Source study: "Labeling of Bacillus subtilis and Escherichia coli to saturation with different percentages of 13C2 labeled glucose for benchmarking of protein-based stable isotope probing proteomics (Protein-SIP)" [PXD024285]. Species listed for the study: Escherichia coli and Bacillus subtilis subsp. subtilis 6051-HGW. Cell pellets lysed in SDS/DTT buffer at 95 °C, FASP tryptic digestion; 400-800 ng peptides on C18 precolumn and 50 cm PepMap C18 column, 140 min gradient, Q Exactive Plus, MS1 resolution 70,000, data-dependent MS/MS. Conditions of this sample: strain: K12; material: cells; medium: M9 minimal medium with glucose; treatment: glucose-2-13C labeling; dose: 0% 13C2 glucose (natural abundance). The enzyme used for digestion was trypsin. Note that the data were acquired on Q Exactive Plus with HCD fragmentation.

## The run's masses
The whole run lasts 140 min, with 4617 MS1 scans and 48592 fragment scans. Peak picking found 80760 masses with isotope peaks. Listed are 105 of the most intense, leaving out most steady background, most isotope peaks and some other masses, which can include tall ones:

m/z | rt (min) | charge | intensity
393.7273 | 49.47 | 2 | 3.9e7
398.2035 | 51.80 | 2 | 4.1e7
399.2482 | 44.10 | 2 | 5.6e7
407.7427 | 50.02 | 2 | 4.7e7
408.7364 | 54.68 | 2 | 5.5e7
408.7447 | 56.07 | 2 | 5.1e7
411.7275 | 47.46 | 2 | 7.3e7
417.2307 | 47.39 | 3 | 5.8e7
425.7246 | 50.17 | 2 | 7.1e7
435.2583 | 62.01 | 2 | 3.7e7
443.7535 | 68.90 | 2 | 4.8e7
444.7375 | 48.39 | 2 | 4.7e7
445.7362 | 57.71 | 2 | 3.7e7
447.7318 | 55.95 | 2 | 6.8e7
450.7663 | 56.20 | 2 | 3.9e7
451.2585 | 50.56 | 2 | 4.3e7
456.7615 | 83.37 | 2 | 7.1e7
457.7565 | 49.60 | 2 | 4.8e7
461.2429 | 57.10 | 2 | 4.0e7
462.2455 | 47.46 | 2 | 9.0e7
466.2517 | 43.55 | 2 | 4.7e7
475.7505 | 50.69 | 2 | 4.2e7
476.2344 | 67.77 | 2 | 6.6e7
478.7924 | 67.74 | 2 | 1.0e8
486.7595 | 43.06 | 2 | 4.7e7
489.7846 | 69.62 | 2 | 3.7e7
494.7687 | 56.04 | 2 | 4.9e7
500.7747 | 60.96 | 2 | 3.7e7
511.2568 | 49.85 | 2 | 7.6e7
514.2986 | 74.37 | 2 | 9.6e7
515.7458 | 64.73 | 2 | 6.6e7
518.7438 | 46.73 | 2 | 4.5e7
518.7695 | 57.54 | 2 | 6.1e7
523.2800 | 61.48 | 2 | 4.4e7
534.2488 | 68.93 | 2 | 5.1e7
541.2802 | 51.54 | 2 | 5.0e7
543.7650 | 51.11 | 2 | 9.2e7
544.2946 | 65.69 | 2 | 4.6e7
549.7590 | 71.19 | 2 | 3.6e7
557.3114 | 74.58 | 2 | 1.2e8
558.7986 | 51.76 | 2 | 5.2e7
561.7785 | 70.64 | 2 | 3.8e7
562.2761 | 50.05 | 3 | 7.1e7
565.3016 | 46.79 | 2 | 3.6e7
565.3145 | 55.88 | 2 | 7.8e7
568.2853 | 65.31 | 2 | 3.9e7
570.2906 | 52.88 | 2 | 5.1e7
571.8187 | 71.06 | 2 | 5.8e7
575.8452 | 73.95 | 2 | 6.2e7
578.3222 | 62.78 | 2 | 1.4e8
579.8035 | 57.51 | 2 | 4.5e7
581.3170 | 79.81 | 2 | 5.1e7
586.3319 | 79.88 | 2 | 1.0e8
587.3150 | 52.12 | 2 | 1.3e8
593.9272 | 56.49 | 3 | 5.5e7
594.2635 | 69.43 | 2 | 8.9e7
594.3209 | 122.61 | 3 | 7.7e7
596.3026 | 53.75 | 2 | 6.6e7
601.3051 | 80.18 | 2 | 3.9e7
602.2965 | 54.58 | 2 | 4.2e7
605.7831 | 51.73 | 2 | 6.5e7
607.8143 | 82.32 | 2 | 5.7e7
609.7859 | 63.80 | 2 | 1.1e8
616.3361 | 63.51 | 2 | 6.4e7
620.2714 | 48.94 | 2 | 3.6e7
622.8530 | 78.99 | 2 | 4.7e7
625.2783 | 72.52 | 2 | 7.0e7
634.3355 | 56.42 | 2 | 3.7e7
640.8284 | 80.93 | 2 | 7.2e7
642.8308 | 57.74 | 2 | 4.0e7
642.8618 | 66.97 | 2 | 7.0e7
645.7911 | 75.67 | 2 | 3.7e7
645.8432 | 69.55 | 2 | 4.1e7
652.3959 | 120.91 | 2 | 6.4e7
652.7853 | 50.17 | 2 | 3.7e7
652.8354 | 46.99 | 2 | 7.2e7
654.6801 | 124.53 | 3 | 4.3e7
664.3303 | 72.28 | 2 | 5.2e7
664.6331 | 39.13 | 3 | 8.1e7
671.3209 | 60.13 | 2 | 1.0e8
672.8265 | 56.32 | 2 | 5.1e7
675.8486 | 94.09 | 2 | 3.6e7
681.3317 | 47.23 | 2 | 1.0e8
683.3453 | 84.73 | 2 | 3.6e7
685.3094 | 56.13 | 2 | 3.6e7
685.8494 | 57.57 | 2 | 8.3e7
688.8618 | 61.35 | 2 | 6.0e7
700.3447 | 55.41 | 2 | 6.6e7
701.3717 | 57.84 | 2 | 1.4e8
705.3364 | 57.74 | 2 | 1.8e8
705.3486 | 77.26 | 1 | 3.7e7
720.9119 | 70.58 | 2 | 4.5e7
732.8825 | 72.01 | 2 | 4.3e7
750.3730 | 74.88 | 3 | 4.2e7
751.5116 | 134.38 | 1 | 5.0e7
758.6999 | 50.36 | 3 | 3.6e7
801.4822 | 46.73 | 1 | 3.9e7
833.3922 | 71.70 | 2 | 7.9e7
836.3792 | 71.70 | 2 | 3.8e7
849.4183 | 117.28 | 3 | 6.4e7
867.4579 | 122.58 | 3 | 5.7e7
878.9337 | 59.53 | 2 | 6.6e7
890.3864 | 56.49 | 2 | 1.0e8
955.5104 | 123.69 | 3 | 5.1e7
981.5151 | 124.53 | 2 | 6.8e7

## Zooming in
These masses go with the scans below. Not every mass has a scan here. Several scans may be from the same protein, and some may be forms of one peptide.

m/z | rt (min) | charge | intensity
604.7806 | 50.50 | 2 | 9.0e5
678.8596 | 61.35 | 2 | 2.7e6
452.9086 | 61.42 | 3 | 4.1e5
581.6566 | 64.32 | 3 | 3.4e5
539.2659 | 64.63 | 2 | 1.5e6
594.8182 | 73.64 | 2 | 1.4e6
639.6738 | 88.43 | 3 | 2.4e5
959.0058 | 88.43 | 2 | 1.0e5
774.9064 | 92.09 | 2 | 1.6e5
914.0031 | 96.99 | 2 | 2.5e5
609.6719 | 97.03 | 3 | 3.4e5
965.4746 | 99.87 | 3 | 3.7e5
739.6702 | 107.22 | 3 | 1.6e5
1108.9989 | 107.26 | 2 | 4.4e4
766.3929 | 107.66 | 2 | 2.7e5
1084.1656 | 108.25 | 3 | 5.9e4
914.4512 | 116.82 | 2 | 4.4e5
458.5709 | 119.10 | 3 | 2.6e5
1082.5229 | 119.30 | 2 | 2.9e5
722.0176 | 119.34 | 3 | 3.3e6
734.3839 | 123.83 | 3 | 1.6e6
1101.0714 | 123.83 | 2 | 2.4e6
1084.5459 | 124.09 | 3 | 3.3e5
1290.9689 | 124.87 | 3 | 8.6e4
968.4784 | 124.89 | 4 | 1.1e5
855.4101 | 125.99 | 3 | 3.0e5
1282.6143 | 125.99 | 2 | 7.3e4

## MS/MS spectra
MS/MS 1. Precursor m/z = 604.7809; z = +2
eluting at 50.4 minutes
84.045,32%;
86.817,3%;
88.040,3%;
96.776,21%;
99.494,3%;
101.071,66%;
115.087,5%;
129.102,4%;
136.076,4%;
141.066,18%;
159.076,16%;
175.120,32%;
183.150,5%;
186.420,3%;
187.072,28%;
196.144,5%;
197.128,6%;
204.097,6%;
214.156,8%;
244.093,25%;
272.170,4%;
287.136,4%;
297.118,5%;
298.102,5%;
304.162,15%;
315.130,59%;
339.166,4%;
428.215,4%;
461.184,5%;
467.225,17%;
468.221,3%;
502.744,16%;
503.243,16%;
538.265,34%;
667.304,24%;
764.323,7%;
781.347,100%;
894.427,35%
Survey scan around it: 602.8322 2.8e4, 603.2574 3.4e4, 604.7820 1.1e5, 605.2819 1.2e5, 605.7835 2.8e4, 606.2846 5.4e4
Likeliest peptide: ADQINEAYER [near certain]
What each peak is: 175.12 is y1; 304.16 is y2; 467.23 is y3; 538.27 is y4; 667.30 is y5; 781.35 is y6; 894.43 is y7; 187.07 is b2; 315.13 is b3; 428.22 is b4; 764.32 is y6-NH3; 502.74 is y8-H2O(2+); 297.12 is b3-H2O; 298.10 is b3-NH3; 159.08 is a2; 287.14 is a3; 244.09 is internal-DQ; 84.05 is imm E-H2O; 88.04 is imm D; 101.07 is imm Q; 136.08 is imm Y; 503.24 is y8-H2O(2+) isotope

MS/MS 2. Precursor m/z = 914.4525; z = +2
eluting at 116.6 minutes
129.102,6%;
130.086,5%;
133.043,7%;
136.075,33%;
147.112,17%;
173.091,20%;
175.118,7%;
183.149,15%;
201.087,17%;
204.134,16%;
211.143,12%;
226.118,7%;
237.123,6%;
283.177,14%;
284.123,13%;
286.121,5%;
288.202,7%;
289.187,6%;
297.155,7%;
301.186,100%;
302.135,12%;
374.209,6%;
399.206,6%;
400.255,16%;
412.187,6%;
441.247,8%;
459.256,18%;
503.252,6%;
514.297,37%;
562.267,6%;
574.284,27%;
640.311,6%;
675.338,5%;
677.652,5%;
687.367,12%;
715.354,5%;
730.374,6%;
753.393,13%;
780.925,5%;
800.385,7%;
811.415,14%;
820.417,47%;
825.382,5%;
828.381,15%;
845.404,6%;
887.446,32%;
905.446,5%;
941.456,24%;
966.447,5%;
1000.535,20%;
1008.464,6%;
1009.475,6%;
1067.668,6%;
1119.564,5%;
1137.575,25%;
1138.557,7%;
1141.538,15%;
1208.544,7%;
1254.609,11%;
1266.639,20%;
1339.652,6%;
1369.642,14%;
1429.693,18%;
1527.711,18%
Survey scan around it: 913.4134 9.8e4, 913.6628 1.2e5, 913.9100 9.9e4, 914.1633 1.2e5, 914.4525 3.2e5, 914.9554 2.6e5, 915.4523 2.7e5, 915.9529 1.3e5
Likeliest peptide: unknown

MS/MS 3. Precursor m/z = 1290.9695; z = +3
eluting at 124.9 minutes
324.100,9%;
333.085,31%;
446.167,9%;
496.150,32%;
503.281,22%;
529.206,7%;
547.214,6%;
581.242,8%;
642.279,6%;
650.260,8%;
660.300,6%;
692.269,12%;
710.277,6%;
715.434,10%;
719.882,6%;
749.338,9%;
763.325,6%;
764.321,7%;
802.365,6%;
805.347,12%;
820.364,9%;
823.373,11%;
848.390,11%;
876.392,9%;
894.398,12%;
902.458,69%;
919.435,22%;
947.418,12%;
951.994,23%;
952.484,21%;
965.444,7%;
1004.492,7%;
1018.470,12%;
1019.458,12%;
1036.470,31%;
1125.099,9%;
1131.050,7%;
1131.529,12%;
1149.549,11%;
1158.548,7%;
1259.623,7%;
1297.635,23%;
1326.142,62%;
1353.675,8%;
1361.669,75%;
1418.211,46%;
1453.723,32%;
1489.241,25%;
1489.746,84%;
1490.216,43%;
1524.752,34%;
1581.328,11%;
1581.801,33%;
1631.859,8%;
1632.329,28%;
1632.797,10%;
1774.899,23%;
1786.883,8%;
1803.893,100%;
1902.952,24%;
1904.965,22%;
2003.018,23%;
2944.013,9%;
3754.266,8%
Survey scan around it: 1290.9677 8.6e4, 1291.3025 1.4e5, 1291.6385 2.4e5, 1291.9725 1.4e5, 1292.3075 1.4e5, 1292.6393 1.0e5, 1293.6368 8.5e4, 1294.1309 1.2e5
Likeliest peptide: YC(cam)GDLTLAAAIAGGC(cam)EFVVVPEVEFSREDLVNEIK [very likely]
What each peak is: 503.28 is y4; 715.43 is y6; 1803.89 is y15; 902.46 is y15(2+); 1902.95 is y16; 951.99 is y16(2+); 1297.64 is y22(2+); 1326.14 is y23(2+); 1361.67 is y24(2+); 1418.21 is y25(2+); 1453.72 is y26(2+); 1489.24 is y27(2+); 1524.75 is y28(2+); 1581.33 is y29(2+); 1631.86 is y30(2+); 324.10 is b2; 496.15 is b4; 710.28 is b6; 823.37 is b7; 894.40 is b8; 965.44 is b9; 1036.47 is b10; 1149.55 is b11; 1786.88 is y15-NH3; 692.27 is b6-H2O; 805.35 is b7-H2O; 876.39 is b8-H2O; 947.42 is b9-H2O; 1018.47 is b10-H2O; 1131.53 is b11-H2O; 1259.62 is b13-H2O; 333.09 is internal-C(cam)GD; 446.17 is internal-C(cam)GDL; 1489.75 is y27(2+) isotope

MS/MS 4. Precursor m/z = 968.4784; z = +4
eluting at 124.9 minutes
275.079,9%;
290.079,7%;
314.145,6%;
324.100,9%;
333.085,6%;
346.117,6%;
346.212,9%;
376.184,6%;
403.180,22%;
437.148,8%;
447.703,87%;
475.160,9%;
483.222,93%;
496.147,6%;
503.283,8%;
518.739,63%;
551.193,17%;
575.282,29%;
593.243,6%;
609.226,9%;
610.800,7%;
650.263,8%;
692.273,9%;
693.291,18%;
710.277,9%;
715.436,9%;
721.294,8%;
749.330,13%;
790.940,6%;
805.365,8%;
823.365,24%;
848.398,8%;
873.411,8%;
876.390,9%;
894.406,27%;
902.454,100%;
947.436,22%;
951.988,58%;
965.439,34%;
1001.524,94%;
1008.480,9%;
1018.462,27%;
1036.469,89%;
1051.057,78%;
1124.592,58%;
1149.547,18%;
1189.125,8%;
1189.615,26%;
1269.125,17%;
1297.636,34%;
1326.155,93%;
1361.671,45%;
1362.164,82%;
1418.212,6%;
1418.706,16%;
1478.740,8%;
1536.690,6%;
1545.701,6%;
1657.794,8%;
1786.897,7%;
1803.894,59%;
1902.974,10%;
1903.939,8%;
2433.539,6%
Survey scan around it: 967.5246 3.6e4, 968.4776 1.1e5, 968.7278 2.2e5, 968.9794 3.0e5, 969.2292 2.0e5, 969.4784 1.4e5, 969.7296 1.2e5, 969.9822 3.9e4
The same neutral mass as scan 3, in a different charge state and at about the same time. Recurring here: that scan's y15, y15(2+), y16, y16(2+), y22(2+), y23(2+), y24(2+) and y25(2+).
Likeliest peptide: YC(cam)GDLTLAAAIAGGC(cam)EFVVVPEVEFSREDLVNEIK [near certain]
What each peak is: 503.28 is y4; 715.44 is y6; 1478.74 is y12; 1803.89 is y15; 902.45 is y15(2+); 1902.97 is y16; 951.99 is y16(2+); 1001.52 is y17(2+); 1051.06 is y18(2+); 1124.59 is y19(2+); 1189.13 is y20(2+); 1269.13 is y21(2+); 1297.64 is y22(2+); 1326.16 is y23(2+); 1361.67 is y24(2+); 1418.21 is y25(2+); 324.10 is b2; 496.15 is b4; 609.23 is b5; 710.28 is b6; 823.37 is b7; 894.41 is b8; 965.44 is b9; 1036.47 is b10; 1149.55 is b11; 1786.90 is y15-NH3; 692.27 is b6-H2O; 876.39 is b8-H2O; 947.44 is b9-H2O; 1018.46 is b10-H2O; 1008.48 is a10; 275.08 is internal-GGC(cam); 290.08 is internal-C(cam)E; 333.09 is internal-C(cam)GD; 346.12 is internal-AGGC(cam); 346.21 is internal-FVV; 376.18 is internal-EFV; 437.15 is internal-C(cam)EF; 1362.16 is y24(2+) isotope; 1418.71 is y25(2+) isotope

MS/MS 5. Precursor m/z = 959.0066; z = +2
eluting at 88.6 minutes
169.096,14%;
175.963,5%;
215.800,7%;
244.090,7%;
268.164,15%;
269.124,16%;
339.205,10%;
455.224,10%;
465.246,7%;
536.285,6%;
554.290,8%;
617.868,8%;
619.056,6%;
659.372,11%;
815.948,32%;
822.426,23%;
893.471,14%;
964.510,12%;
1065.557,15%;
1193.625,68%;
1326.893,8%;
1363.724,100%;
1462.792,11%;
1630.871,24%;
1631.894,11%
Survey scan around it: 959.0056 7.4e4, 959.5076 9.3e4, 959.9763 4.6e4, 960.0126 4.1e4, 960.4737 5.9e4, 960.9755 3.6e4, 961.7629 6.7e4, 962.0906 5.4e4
Likeliest peptide: ASQPAVGLGATAAYGAGDVLK [very likely]
What each peak is: 659.37 is y7; 822.43 is y8; 893.47 is y9; 964.51 is y10; 1065.56 is y11; 1193.63 is y13; 1363.72 is y15; 1462.79 is y16; 1630.87 is y18; 815.95 is y18(2+); 455.22 is b5; 554.29 is b6; 269.12 is b3-H2O; 536.29 is b6-H2O; 169.10 is internal-PA; 268.16 is internal-PAV

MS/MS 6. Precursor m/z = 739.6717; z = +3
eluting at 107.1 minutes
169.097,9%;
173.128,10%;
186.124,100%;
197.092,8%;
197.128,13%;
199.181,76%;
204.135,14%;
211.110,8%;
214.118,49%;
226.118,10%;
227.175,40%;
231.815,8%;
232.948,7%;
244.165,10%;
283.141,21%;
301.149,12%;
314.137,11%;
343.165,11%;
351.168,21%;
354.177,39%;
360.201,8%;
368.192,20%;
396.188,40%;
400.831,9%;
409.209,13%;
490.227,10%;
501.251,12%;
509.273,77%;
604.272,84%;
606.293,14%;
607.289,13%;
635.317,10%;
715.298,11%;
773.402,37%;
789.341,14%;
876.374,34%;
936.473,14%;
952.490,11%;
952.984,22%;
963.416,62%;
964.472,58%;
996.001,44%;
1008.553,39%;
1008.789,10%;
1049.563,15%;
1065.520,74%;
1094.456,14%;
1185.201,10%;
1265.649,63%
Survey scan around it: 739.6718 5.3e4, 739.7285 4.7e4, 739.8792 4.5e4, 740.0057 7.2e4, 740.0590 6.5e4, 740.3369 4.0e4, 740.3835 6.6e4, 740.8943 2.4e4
Likeliest peptide: (pyro)-QLGNLNPQQFMSGSQGGGNDGK [very likely]
What each peak is: 204.14 is y2; 490.23 is y5; 604.27 is y7; 963.42 is y11; 1094.46 is y12; 396.19 is b4; 509.27 is b5; 186.12 is y2-H2O; 301.15 is y3-H2O; 715.30 is y8-NH3; 789.34 is y16-NH3(2+); 606.29 is b6-NH3; 197.13 is a2; 368.19 is a4; 354.18 is internal-PQQ; 501.25 is internal-PQQF

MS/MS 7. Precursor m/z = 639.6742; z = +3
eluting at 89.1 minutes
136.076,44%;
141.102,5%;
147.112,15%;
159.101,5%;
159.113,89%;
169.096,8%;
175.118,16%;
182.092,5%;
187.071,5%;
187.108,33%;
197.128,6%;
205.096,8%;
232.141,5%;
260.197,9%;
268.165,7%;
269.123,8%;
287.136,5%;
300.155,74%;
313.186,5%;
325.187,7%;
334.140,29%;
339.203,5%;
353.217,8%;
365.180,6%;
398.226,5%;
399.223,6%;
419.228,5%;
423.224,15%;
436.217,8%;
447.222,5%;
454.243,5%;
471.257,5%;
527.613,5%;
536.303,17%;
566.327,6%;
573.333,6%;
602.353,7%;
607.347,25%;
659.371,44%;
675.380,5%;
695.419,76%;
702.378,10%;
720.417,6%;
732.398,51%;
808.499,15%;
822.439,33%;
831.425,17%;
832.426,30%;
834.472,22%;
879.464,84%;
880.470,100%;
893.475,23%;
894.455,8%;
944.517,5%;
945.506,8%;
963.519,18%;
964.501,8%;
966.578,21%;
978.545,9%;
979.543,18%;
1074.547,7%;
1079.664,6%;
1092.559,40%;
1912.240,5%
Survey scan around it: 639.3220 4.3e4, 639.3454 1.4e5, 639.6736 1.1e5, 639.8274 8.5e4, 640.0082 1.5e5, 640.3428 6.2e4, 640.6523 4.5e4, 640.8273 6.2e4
Same neutral mass as scan 5, at another charge and at about the same time. Recurring here: scan 5's y7, y8, y9 and y10.
Likeliest peptide: ASQPAVGLGATAAYGAGDVLK [very likely]
What each peak is: 147.11 is y1; 260.20 is y2; 602.35 is y6; 659.37 is y7; 822.44 is y8; 893.48 is y9; 964.50 is y10; 287.14 is b3; 269.12 is b3-H2O; 136.08 is imm Y

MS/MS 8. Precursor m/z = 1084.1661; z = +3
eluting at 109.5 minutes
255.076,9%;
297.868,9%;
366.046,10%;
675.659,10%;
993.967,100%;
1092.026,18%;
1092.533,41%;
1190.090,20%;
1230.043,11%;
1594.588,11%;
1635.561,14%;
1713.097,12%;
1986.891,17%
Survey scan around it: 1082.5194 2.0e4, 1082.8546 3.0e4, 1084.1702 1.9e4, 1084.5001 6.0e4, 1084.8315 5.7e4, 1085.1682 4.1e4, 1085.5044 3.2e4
Likeliest peptide: AEEDNPESPVPVPPSAESHLN(deam)GFNTDQMLK [toss-up]; else AEEDNPESPVPVPPSAESHLNGFN(deam)TDQMLK [long shot]
Positional isomers that this scan does not fully resolve.
What each peak is for the leading candidate: 1986.89 is y18; 993.97 is y18(2+); 1092.03 is y20(2+); 1190.09 is y22(2+); 1092.53 is y20(2+) isotope

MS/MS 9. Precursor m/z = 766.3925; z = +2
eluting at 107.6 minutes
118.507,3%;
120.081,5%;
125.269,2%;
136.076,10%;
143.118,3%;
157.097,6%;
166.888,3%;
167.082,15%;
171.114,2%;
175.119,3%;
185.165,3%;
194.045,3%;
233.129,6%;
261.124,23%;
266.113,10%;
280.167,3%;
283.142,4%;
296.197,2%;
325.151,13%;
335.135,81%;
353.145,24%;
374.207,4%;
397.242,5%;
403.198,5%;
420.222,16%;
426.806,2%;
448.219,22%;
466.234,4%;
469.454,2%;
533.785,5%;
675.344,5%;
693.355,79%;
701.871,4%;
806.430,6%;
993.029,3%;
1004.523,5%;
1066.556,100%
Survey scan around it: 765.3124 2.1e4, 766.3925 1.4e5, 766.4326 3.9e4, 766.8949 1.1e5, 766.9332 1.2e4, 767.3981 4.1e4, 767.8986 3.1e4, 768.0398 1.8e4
Likeliest peptide: (pyro)-QGPSLPYIPSGSFAK [very likely]
What each peak is: 693.36 is y7; 1066.56 is y10; 533.79 is y10(2+); 266.11 is b3; 353.15 is b4; 466.23 is b5; 675.34 is y7-H2O; 701.87 is y14-H2O(2+); 335.14 is b4-H2O; 448.22 is b5-H2O; 325.15 is a4; 233.13 is internal-PY-CO; 261.12 is internal-PY; 374.21 is internal-LPY; 120.08 is imm F; 136.08 is imm Y

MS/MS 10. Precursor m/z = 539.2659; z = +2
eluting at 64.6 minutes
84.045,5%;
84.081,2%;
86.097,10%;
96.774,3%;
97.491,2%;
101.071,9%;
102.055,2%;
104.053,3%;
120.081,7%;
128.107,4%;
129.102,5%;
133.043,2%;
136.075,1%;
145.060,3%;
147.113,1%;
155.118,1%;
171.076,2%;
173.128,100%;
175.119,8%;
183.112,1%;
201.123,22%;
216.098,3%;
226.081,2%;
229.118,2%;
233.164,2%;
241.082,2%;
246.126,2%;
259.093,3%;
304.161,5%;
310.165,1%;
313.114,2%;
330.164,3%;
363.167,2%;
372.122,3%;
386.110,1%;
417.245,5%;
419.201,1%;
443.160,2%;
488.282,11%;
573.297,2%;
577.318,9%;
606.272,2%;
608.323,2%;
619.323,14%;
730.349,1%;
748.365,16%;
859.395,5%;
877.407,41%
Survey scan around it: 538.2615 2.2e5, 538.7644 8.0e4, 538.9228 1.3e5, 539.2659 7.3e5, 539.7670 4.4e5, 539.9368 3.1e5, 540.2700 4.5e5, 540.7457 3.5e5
Likeliest peptide: TVEEMALER [near certain]
What each peak is: 175.12 is y1; 304.16 is y2; 417.25 is y3; 488.28 is y4; 619.32 is y5; 310.17 is y5(2+); 748.37 is y6; 877.41 is y7; 201.12 is b2; 330.16 is b3; 730.35 is y6-H2O; 859.40 is y7-H2O; 183.11 is b2-H2O; 173.13 is a2; 229.12 is internal-VE; 241.08 is internal-EE-H2O; 259.09 is internal-EE; 84.05 is imm E-H2O; 86.10 is imm L/I; 102.06 is imm E; 104.05 is imm M

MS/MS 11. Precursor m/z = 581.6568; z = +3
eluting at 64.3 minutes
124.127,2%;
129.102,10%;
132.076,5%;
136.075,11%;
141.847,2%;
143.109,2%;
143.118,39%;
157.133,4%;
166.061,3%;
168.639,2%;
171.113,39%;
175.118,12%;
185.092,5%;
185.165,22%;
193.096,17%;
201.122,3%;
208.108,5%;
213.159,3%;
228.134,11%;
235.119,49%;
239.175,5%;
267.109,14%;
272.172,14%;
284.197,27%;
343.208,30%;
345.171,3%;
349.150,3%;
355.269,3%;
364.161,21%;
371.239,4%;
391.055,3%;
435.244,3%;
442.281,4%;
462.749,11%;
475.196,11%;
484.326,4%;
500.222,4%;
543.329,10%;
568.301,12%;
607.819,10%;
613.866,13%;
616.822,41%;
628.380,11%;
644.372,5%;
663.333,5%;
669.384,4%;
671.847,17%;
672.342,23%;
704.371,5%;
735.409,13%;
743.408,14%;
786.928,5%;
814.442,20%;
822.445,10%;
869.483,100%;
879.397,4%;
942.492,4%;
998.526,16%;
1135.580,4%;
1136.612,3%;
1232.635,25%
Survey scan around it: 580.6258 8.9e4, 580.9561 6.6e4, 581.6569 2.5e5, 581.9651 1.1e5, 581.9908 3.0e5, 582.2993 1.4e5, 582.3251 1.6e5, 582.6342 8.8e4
Likeliest peptide: VALVQPHEPGATTVPAR [near certain]
What each peak is: 175.12 is y1; 343.21 is y3; 442.28 is y4; 543.33 is y5; 644.37 is y6; 869.48 is y9; 435.24 is y9(2+); 998.53 is y10; 1135.58 is y11; 568.30 is y11(2+); 1232.64 is y12; 616.82 is y12(2+); 786.93 is y15(2+); 822.45 is y16(2+); 171.11 is b2; 284.20 is b3; 607.82 is y12-H2O(2+); 671.85 is y13-H2O(2+); 672.34 is y13-NH3(2+); 143.12 is a2; 185.17 is internal-LV-CO; 201.12 is internal-TV; 213.16 is internal-LV; 228.13 is internal-VQ; 235.12 is internal-PH; 267.11 is internal-HE; 364.16 is internal-PHE

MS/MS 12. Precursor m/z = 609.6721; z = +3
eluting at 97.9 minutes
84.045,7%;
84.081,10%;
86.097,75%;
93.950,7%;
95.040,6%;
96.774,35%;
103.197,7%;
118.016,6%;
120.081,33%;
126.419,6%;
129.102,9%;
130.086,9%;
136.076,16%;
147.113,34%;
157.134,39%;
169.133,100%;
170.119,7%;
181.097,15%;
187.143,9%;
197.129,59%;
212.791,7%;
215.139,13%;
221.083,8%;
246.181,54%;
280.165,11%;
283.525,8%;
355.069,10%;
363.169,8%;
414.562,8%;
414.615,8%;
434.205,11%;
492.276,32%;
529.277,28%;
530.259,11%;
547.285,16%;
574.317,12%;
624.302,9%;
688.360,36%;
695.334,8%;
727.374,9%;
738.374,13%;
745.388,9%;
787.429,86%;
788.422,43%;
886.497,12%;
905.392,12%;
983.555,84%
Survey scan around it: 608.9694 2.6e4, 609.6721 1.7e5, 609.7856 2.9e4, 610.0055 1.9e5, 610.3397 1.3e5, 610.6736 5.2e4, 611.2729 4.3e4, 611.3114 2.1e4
Likeliest peptide: ITFNAPTVPVVNNVDVK [near certain]
What each peak is: 147.11 is y1; 246.18 is y2; 574.32 is y5; 688.36 is y6; 787.43 is y7; 886.50 is y8; 983.56 is y9; 492.28 is y9(2+); 215.14 is b2; 547.29 is b5; 745.39 is b7; 129.10 is y1-H2O; 130.09 is y1-NH3; 197.13 is b2-H2O; 529.28 is b5-H2O; 530.26 is b5-NH3; 727.37 is b7-H2O; 187.14 is a2; 434.21 is internal-TFNA; 84.08 is imm K-NH3; 86.10 is imm L/I; 120.08 is imm F

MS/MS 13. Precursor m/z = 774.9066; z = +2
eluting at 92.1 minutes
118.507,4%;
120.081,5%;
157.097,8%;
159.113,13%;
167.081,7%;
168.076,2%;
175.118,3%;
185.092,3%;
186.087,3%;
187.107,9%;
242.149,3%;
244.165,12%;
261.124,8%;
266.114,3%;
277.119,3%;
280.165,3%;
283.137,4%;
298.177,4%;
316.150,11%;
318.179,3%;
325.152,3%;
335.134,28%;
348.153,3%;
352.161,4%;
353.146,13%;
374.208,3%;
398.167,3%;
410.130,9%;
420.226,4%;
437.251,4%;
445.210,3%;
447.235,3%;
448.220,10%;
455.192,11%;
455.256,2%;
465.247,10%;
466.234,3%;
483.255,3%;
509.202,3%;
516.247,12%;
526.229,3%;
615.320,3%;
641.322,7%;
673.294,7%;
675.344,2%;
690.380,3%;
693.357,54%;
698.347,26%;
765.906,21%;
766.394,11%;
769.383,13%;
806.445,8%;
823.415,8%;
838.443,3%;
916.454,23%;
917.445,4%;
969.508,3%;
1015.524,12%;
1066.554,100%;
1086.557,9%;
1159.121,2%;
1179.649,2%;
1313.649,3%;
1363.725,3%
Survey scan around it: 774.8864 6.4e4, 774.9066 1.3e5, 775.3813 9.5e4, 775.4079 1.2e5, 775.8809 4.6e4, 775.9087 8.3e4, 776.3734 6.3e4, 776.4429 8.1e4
Relative to scan 9, this peptide measures about 17.03 Da heavier. Recurring here: scan 9's y7 and y10. Moved by the same mass: scan 9's b3 to 283.14, b5 to 483.26.
Likeliest peptide: QGPSLPYIPSGSFAK [near certain]
What each peak is: 693.36 is y7; 806.45 is y8; 969.51 is y9; 1066.55 is y10; 1179.65 is y11; 1363.73 is y13; 186.09 is b2; 283.14 is b3; 483.26 is b5; 675.34 is y7-H2O; 168.08 is b2-H2O; 266.11 is b3-NH3; 352.16 is b4-H2O; 353.15 is b4-NH3; 465.25 is b5-H2O; 466.23 is b5-NH3; 838.44 is b8-H2O; 1313.65 is b13-H2O; 765.91 is p-H2O(2+); 766.39 is p-NH3(2+); 157.10 is internal-PS-CO; 167.08 is internal-PS-H2O; 185.09 is internal-PS; 261.12 is internal-PY; 280.17 is internal-PSL-H2O; 298.18 is internal-PSL; 374.21 is internal-LPY; 120.08 is imm F

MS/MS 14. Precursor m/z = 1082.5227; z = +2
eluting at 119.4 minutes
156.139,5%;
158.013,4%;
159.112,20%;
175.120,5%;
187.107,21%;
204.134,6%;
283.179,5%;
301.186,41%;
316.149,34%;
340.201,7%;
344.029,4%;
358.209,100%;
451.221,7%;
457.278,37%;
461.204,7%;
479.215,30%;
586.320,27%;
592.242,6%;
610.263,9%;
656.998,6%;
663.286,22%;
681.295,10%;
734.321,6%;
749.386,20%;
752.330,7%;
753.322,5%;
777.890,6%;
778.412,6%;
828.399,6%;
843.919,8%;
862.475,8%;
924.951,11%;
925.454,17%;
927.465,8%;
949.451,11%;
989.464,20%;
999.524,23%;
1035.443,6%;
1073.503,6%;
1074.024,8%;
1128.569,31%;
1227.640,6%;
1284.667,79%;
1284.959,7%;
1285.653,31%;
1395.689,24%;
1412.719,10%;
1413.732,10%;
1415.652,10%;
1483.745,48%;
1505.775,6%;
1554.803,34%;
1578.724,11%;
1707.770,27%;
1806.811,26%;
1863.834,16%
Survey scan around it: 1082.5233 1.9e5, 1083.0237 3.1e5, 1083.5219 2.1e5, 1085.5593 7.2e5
Likeliest peptide: SVEYMAAQGVEHLYEVGPGK [near certain]
What each peak is: 204.13 is y2; 301.19 is y3; 358.21 is y4; 457.28 is y5; 586.32 is y6; 749.39 is y7; 862.48 is y8; 999.52 is y9; 1128.57 is y10; 1227.64 is y11; 1284.67 is y12; 1412.72 is y13; 1483.75 is y14; 1554.80 is y15; 777.89 is y15(2+); 924.95 is y17(2+); 989.46 is y18(2+); 187.11 is b2; 316.15 is b3; 479.22 is b4; 610.26 is b5; 681.30 is b6; 752.33 is b7; 1415.65 is b13; 1578.72 is b14; 1707.77 is b15; 1806.81 is b16; 1863.83 is b17; 283.18 is y3-H2O; 340.20 is y4-H2O; 1395.69 is y13-NH3; 461.20 is b4-H2O; 592.24 is b5-H2O; 663.29 is b6-H2O; 734.32 is b7-H2O; 159.11 is a2; 451.22 is a4; 1073.50 is p-H2O(2+); 1074.02 is p-NH3(2+); 925.45 is y17(2+) isotope; 1413.73 is y13 isotope

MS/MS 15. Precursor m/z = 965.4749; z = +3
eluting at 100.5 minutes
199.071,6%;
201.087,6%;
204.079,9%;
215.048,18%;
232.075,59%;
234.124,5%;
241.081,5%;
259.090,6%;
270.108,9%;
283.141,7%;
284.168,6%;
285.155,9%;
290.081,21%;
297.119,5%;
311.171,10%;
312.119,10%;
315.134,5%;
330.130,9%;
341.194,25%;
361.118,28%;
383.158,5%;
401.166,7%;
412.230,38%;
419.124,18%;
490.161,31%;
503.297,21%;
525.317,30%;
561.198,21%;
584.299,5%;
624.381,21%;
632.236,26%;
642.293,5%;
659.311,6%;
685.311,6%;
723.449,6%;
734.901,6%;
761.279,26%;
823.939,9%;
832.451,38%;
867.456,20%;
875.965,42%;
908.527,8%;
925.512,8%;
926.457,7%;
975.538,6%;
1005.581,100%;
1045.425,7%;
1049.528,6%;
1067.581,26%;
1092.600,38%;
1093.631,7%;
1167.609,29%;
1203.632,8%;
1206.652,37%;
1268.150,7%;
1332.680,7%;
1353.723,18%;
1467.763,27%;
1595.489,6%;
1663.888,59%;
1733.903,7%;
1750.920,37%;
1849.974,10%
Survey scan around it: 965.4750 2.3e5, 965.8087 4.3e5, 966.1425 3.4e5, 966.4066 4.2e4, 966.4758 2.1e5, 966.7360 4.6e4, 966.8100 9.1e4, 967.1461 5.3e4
Likeliest peptide: AC(cam)EEAAEGQVVSPVNFNSPGQVVIAGHK [near certain]
What each peak is: 284.17 is y2; 341.19 is y3; 412.23 is y4; 525.32 is y5; 624.38 is y6; 723.45 is y7; 908.53 is y9; 1005.58 is y10; 503.30 is y10(2+); 1092.60 is y11; 1206.65 is y12; 1353.72 is y13; 1467.76 is y14; 1663.89 is y16; 832.45 is y16(2+); 1750.92 is y17; 875.97 is y17(2+); 1849.97 is y18; 925.51 is y18(2+); 1067.58 is y21(2+); 1167.61 is y23(2+); 232.08 is b2; 361.12 is b3; 490.16 is b4; 561.20 is b5; 632.24 is b6; 761.28 is b7; 1045.43 is b10; 823.94 is y16-NH3(2+); 1733.90 is y17-NH3; 867.46 is y17-NH3(2+); 204.08 is a2; 201.09 is internal-EA; 241.08 is internal-EE-H2O; 259.09 is internal-EE; 283.14 is internal-PGQ; 285.16 is internal-GQV; 290.08 is internal-C(cam)E; 311.17 is internal-PVN; 312.12 is internal-EEA-H2O; 330.13 is internal-EEA; 401.17 is internal-EEAA; 419.12 is internal-C(cam)EE; 659.31 is internal-PVNFNS

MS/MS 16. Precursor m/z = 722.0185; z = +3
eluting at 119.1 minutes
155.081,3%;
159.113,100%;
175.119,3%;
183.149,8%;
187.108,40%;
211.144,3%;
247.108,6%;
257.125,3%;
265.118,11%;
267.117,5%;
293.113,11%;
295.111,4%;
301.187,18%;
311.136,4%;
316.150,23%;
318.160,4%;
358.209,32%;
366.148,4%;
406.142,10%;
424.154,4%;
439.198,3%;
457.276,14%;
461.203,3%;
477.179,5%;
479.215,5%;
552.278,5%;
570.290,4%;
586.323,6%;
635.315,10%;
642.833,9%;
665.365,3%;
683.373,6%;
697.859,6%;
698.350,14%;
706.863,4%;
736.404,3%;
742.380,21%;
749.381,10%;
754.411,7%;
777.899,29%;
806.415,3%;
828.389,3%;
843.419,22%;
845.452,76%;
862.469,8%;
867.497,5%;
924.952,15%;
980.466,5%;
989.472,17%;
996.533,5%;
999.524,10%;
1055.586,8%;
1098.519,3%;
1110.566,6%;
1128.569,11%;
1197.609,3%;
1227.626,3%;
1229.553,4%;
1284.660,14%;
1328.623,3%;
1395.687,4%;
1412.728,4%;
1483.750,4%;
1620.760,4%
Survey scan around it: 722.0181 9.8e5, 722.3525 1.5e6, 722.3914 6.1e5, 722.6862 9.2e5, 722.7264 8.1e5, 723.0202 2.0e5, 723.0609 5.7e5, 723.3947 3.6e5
The same neutral mass as scan 14, at another charge and at about the same time. Shared peaks include that scan's y9, y10, y12, y13, y14, y15(2+), y17(2+) and y18(2+).
Likeliest peptide: SVEYMAAQGVEHLYEVGPGK [near certain]
What each peak is: 301.19 is y3; 358.21 is y4; 457.28 is y5; 586.32 is y6; 749.38 is y7; 862.47 is y8; 999.52 is y9; 1128.57 is y10; 1284.66 is y12; 642.83 is y12(2+); 1412.73 is y13; 706.86 is y13(2+); 1483.75 is y14; 742.38 is y14(2+); 777.90 is y15(2+); 843.42 is y16(2+); 924.95 is y17(2+); 989.47 is y18(2+); 187.11 is b2; 316.15 is b3; 479.22 is b4; 1110.57 is y10-H2O; 1395.69 is y13-NH3; 697.86 is y13-H2O(2+); 698.35 is y13-NH3(2+); 980.47 is y18-H2O(2+); 461.20 is b4-H2O; 159.11 is a2; 155.08 is internal-GP; 257.13 is internal-AQG; 265.12 is internal-EY-CO; 267.12 is internal-YM-CO; 293.11 is internal-EY; 295.11 is internal-YM; 366.15 is internal-YMA; 406.14 is internal-EYM-H2O; 424.15 is internal-EYM
Probably mixed in: EAQQLLALENPLPLPAYER [z=3] - 175.12 is y1; 570.29 is b5; 635.32 is y5; 683.37 is b6; 754.41 is b7; 845.45 is y7; 867.50 is b8; 996.53 is b9; 1055.59 is y9

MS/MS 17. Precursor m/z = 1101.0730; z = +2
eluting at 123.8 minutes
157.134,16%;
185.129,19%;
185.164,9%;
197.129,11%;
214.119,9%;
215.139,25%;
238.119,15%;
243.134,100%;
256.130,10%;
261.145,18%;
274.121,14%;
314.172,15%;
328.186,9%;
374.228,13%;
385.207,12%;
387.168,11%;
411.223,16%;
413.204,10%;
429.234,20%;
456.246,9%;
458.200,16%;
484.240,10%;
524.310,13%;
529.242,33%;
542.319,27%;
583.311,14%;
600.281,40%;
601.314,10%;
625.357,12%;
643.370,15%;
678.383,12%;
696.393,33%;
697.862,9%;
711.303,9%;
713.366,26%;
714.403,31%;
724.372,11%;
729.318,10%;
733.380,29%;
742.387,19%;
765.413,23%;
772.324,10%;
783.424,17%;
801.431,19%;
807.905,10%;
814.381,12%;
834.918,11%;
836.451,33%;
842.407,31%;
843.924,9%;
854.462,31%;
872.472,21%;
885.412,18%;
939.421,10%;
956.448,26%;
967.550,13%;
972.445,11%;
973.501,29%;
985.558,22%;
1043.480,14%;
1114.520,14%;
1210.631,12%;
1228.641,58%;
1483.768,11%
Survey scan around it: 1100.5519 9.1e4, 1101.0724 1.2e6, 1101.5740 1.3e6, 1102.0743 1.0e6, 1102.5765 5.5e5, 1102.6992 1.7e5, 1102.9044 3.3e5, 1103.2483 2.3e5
Likeliest peptide: IVDTLTASALNEPSAMAAALEL [near certain]
What each peak is: 261.15 is y2; 374.23 is y3; 973.50 is y10; 328.19 is b3; 429.23 is b4; 542.32 is b5; 643.37 is b6; 714.40 is b7; 801.43 is b8; 872.47 is b9; 985.56 is b10; 1228.64 is b12; 1483.77 is b15; 243.13 is y2-H2O; 411.22 is b4-H2O; 524.31 is b5-H2O; 625.36 is b6-H2O; 696.39 is b7-H2O; 783.42 is b8-H2O; 854.46 is b9-H2O; 967.55 is b10-H2O; 1210.63 is b12-H2O; 185.16 is a2; 157.13 is internal-AL-CO; 185.13 is internal-AL; 197.13 is internal-TL-H2O; 214.12 is internal-AAA; 215.14 is internal-TL; 238.12 is internal-PSA-H2O; 256.13 is internal-PSA; 274.12 is internal-AMA; 314.17 is internal-ALE; 385.21 is internal-AALE; 387.17 is internal-PSAM; 529.24 is internal-PSAMAA

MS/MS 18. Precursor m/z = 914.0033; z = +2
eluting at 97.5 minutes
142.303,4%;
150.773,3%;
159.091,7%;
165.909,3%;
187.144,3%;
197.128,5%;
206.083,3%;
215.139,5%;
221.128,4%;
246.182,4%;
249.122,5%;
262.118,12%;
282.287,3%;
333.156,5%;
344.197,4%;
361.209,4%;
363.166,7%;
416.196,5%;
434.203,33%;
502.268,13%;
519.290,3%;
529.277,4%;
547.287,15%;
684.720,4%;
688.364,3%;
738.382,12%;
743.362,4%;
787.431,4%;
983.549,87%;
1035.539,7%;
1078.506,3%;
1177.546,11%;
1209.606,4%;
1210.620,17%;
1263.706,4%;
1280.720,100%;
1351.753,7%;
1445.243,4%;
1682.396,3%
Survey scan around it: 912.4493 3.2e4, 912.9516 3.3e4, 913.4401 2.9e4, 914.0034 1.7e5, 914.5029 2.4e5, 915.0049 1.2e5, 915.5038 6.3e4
The same neutral mass as scan 12, at another charge and at about the same time. Shared peaks include scan 12's b2, b5, y2, y6, y7 and y9.
Likeliest peptide: ITFNAPTVPVVNNVDVK [near certain]
What each peak is: 246.18 is y2; 361.21 is y3; 688.36 is y6; 787.43 is y7; 983.55 is y9; 1280.72 is y12; 1351.75 is y13; 215.14 is b2; 547.29 is b5; 1263.71 is y12-NH3; 197.13 is b2-H2O; 344.20 is b3-H2O; 529.28 is b5-H2O; 187.14 is a2; 519.29 is a5; 221.13 is internal-TF-CO; 249.12 is internal-TF; 262.12 is internal-FN; 333.16 is internal-FNA; 363.17 is internal-TFN; 434.20 is internal-TFNA

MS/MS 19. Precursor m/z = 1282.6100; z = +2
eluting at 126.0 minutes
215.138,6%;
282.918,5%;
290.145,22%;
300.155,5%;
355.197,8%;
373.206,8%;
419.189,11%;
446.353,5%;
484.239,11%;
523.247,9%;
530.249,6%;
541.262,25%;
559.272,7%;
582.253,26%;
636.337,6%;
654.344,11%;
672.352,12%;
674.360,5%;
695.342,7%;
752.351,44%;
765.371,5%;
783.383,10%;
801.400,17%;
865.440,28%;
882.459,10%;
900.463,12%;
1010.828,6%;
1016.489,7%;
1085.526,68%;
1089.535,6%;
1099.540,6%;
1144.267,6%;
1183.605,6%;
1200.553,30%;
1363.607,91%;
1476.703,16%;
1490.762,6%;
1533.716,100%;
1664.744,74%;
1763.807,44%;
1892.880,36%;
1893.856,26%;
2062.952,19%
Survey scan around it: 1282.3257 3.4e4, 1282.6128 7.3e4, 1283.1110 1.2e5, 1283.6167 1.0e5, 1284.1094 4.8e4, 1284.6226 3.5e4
Likeliest peptide: SALTEGLEVMGIYDGYLGLYEDR [near certain]
What each peak is: 290.15 is y2; 419.19 is y3; 582.25 is y4; 695.34 is y5; 752.35 is y6; 865.44 is y7; 1085.53 is y9; 1200.55 is y10; 1363.61 is y11; 1476.70 is y12; 1533.72 is y13; 1664.74 is y14; 1763.81 is y15; 1892.88 is y16; 2062.95 is y18; 373.21 is b4; 559.27 is b6; 672.35 is b7; 801.40 is b8; 900.46 is b9; 355.20 is b4-H2O; 484.24 is b5-H2O; 541.26 is b6-H2O; 654.34 is b7-H2O; 783.38 is b8-H2O; 882.46 is b9-H2O; 1183.61 is b12-H2O; 215.14 is internal-LT; 300.16 is internal-EGL

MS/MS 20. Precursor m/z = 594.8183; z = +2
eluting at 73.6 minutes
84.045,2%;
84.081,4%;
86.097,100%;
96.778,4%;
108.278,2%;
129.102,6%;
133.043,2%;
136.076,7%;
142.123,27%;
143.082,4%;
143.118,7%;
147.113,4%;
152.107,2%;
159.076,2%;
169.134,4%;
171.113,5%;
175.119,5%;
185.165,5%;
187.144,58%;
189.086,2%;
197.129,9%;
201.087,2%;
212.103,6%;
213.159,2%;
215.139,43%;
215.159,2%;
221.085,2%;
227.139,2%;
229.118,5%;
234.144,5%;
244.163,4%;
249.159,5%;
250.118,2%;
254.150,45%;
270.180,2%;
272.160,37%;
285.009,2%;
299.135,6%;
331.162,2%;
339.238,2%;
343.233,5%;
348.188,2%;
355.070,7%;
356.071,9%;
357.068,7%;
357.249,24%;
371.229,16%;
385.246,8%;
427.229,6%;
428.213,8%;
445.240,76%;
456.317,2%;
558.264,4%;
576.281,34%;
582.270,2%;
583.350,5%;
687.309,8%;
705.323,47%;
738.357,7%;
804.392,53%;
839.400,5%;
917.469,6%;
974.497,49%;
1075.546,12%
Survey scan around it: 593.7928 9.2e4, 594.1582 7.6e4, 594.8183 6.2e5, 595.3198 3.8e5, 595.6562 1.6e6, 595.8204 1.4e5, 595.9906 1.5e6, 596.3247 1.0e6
Likeliest peptide: ITGLVEMPNSK [near certain]
What each peak is: 147.11 is y1; 234.14 is y2; 348.19 is y3; 445.24 is y4; 576.28 is y5; 705.32 is y6; 804.39 is y7; 917.47 is y8; 974.50 is y9; 1075.55 is y10; 215.14 is b2; 272.16 is b3; 385.25 is b4; 129.10 is y1-H2O; 331.16 is y3-NH3; 427.23 is y4-H2O; 428.21 is y4-NH3; 558.26 is y5-H2O; 687.31 is y6-H2O; 197.13 is b2-H2O; 254.15 is b3-H2O; 187.14 is a2; 244.16 is a3; 357.25 is a4; 143.12 is internal-GL-CO; 159.08 is internal-TG; 171.11 is internal-GL; 185.17 is internal-LV-CO; 212.10 is internal-PN; 213.16 is internal-LV; 229.12 is internal-VE; 270.18 is internal-GLV; 299.14 is internal-PNS; 371.23 is internal-TGLV; 84.05 is imm E-H2O; 84.08 is imm K-NH3; 86.10 is imm L/I

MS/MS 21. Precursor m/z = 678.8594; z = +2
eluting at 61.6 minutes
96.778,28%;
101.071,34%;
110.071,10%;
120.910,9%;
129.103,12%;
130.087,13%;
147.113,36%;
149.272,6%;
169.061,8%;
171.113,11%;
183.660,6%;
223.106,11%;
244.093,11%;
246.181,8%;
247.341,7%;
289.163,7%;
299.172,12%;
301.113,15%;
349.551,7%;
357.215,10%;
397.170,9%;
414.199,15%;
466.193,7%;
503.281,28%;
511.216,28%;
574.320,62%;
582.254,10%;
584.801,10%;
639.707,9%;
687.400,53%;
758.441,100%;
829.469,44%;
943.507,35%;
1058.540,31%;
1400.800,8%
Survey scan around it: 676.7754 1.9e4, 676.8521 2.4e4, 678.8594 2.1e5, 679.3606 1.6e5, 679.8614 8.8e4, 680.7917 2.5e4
Likeliest peptide: LGQDNAALAEQVK [near certain]
What each peak is: 147.11 is y1; 246.18 is y2; 503.28 is y4; 574.32 is y5; 687.40 is y6; 758.44 is y7; 829.47 is y8; 943.51 is y9; 1058.54 is y10; 171.11 is b2; 299.17 is b3; 414.20 is b4; 129.10 is y1-H2O; 130.09 is y1-NH3; 357.22 is y3-NH3; 584.80 is y11-H2O(2+); 397.17 is b4-NH3; 511.22 is b5-NH3; 582.25 is b6-NH3; 244.09 is internal-QD; 301.11 is internal-GQD; 101.07 is imm Q

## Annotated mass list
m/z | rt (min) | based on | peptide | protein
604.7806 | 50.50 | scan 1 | ADQINEAYER | yahK
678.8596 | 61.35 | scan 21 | LGQDNAALAEQVK | traB
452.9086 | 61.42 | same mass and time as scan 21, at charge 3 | LGQDNAALAEQVK | traB
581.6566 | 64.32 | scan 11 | VALVQPHEPGATTVPAR | dnaN
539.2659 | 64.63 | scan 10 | TVEEMALER | traB
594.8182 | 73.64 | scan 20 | ITGLVEMPNSK | traB
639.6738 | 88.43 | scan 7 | ASQPAVGLGATAAYGAGDVLK | traB
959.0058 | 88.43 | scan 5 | ASQPAVGLGATAAYGAGDVLK | traB
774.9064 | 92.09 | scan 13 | QGPSLPYIPSGSFAK | traB
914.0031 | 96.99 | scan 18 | ITFNAPTVPVVNNVDVK | fabD
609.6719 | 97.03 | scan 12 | ITFNAPTVPVVNNVDVK | fabD
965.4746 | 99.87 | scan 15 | AC(cam)EEAAEGQVVSPVNFNSPGQVVIAGHK | fabD
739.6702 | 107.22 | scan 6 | (pyro)-QLGNLNPQQFMSGSQGGGNDGK | traB
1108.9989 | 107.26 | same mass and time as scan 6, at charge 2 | (pyro)-QLGNLNPQQFMSGSQGGGNDGK | traB
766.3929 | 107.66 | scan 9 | (pyro)-QGPSLPYIPSGSFAK | traB
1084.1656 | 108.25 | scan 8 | AEEDNPESPVPVPPSAESHLN(deam)GFNTDQMLK (only a guess) | traB, if the peptide is right
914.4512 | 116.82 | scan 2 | not assigned | -
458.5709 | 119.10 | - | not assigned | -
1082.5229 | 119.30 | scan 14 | SVEYMAAQGVEHLYEVGPGK | fabD
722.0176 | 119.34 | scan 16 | SVEYMAAQGVEHLYEVGPGK | fabD
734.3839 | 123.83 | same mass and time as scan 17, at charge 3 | IVDTLTASALNEPSAMAAALEL | fabD
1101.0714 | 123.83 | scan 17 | IVDTLTASALNEPSAMAAALEL | fabD
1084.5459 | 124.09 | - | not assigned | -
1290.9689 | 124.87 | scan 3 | YC(cam)GDLTLAAAIAGGC(cam)EFVVVPEVEFSREDLVNEIK | pfkA
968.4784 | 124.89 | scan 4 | YC(cam)GDLTLAAAIAGGC(cam)EFVVVPEVEFSREDLVNEIK | pfkA
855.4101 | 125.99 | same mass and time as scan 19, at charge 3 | SALTEGLEVMGIYDGYLGLYEDR | pfkA
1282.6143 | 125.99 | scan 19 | SALTEGLEVMGIYDGYLGLYEDR | pfkA

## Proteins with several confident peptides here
- Scans 3, 4 and 19: 2 peptides of ATP-dependent 6-phosphofructokinase isozyme 1 (pfkA, P0A797). These scans cover residues 27-49 and 173-207 of its 320 residues.
- Scans 5, 6, 7, 9, 10, 13, 20 and 21: 6 peptides of Protein TraB (traB, P41067). These scans cover residues 109-121, 207-221, 247-257, 342-362, 411-419 and 454-475 of its 475 residues. Scan 8 may belong here too.
- Scans 12, 14, 15, 16, 17 and 18: 4 peptides of Malonyl CoA-acyl carrier protein transacylase (fabD, P0AAI9). These scans cover residues 146-173, 219-235, 260-279 and 288-309 of its 309 residues.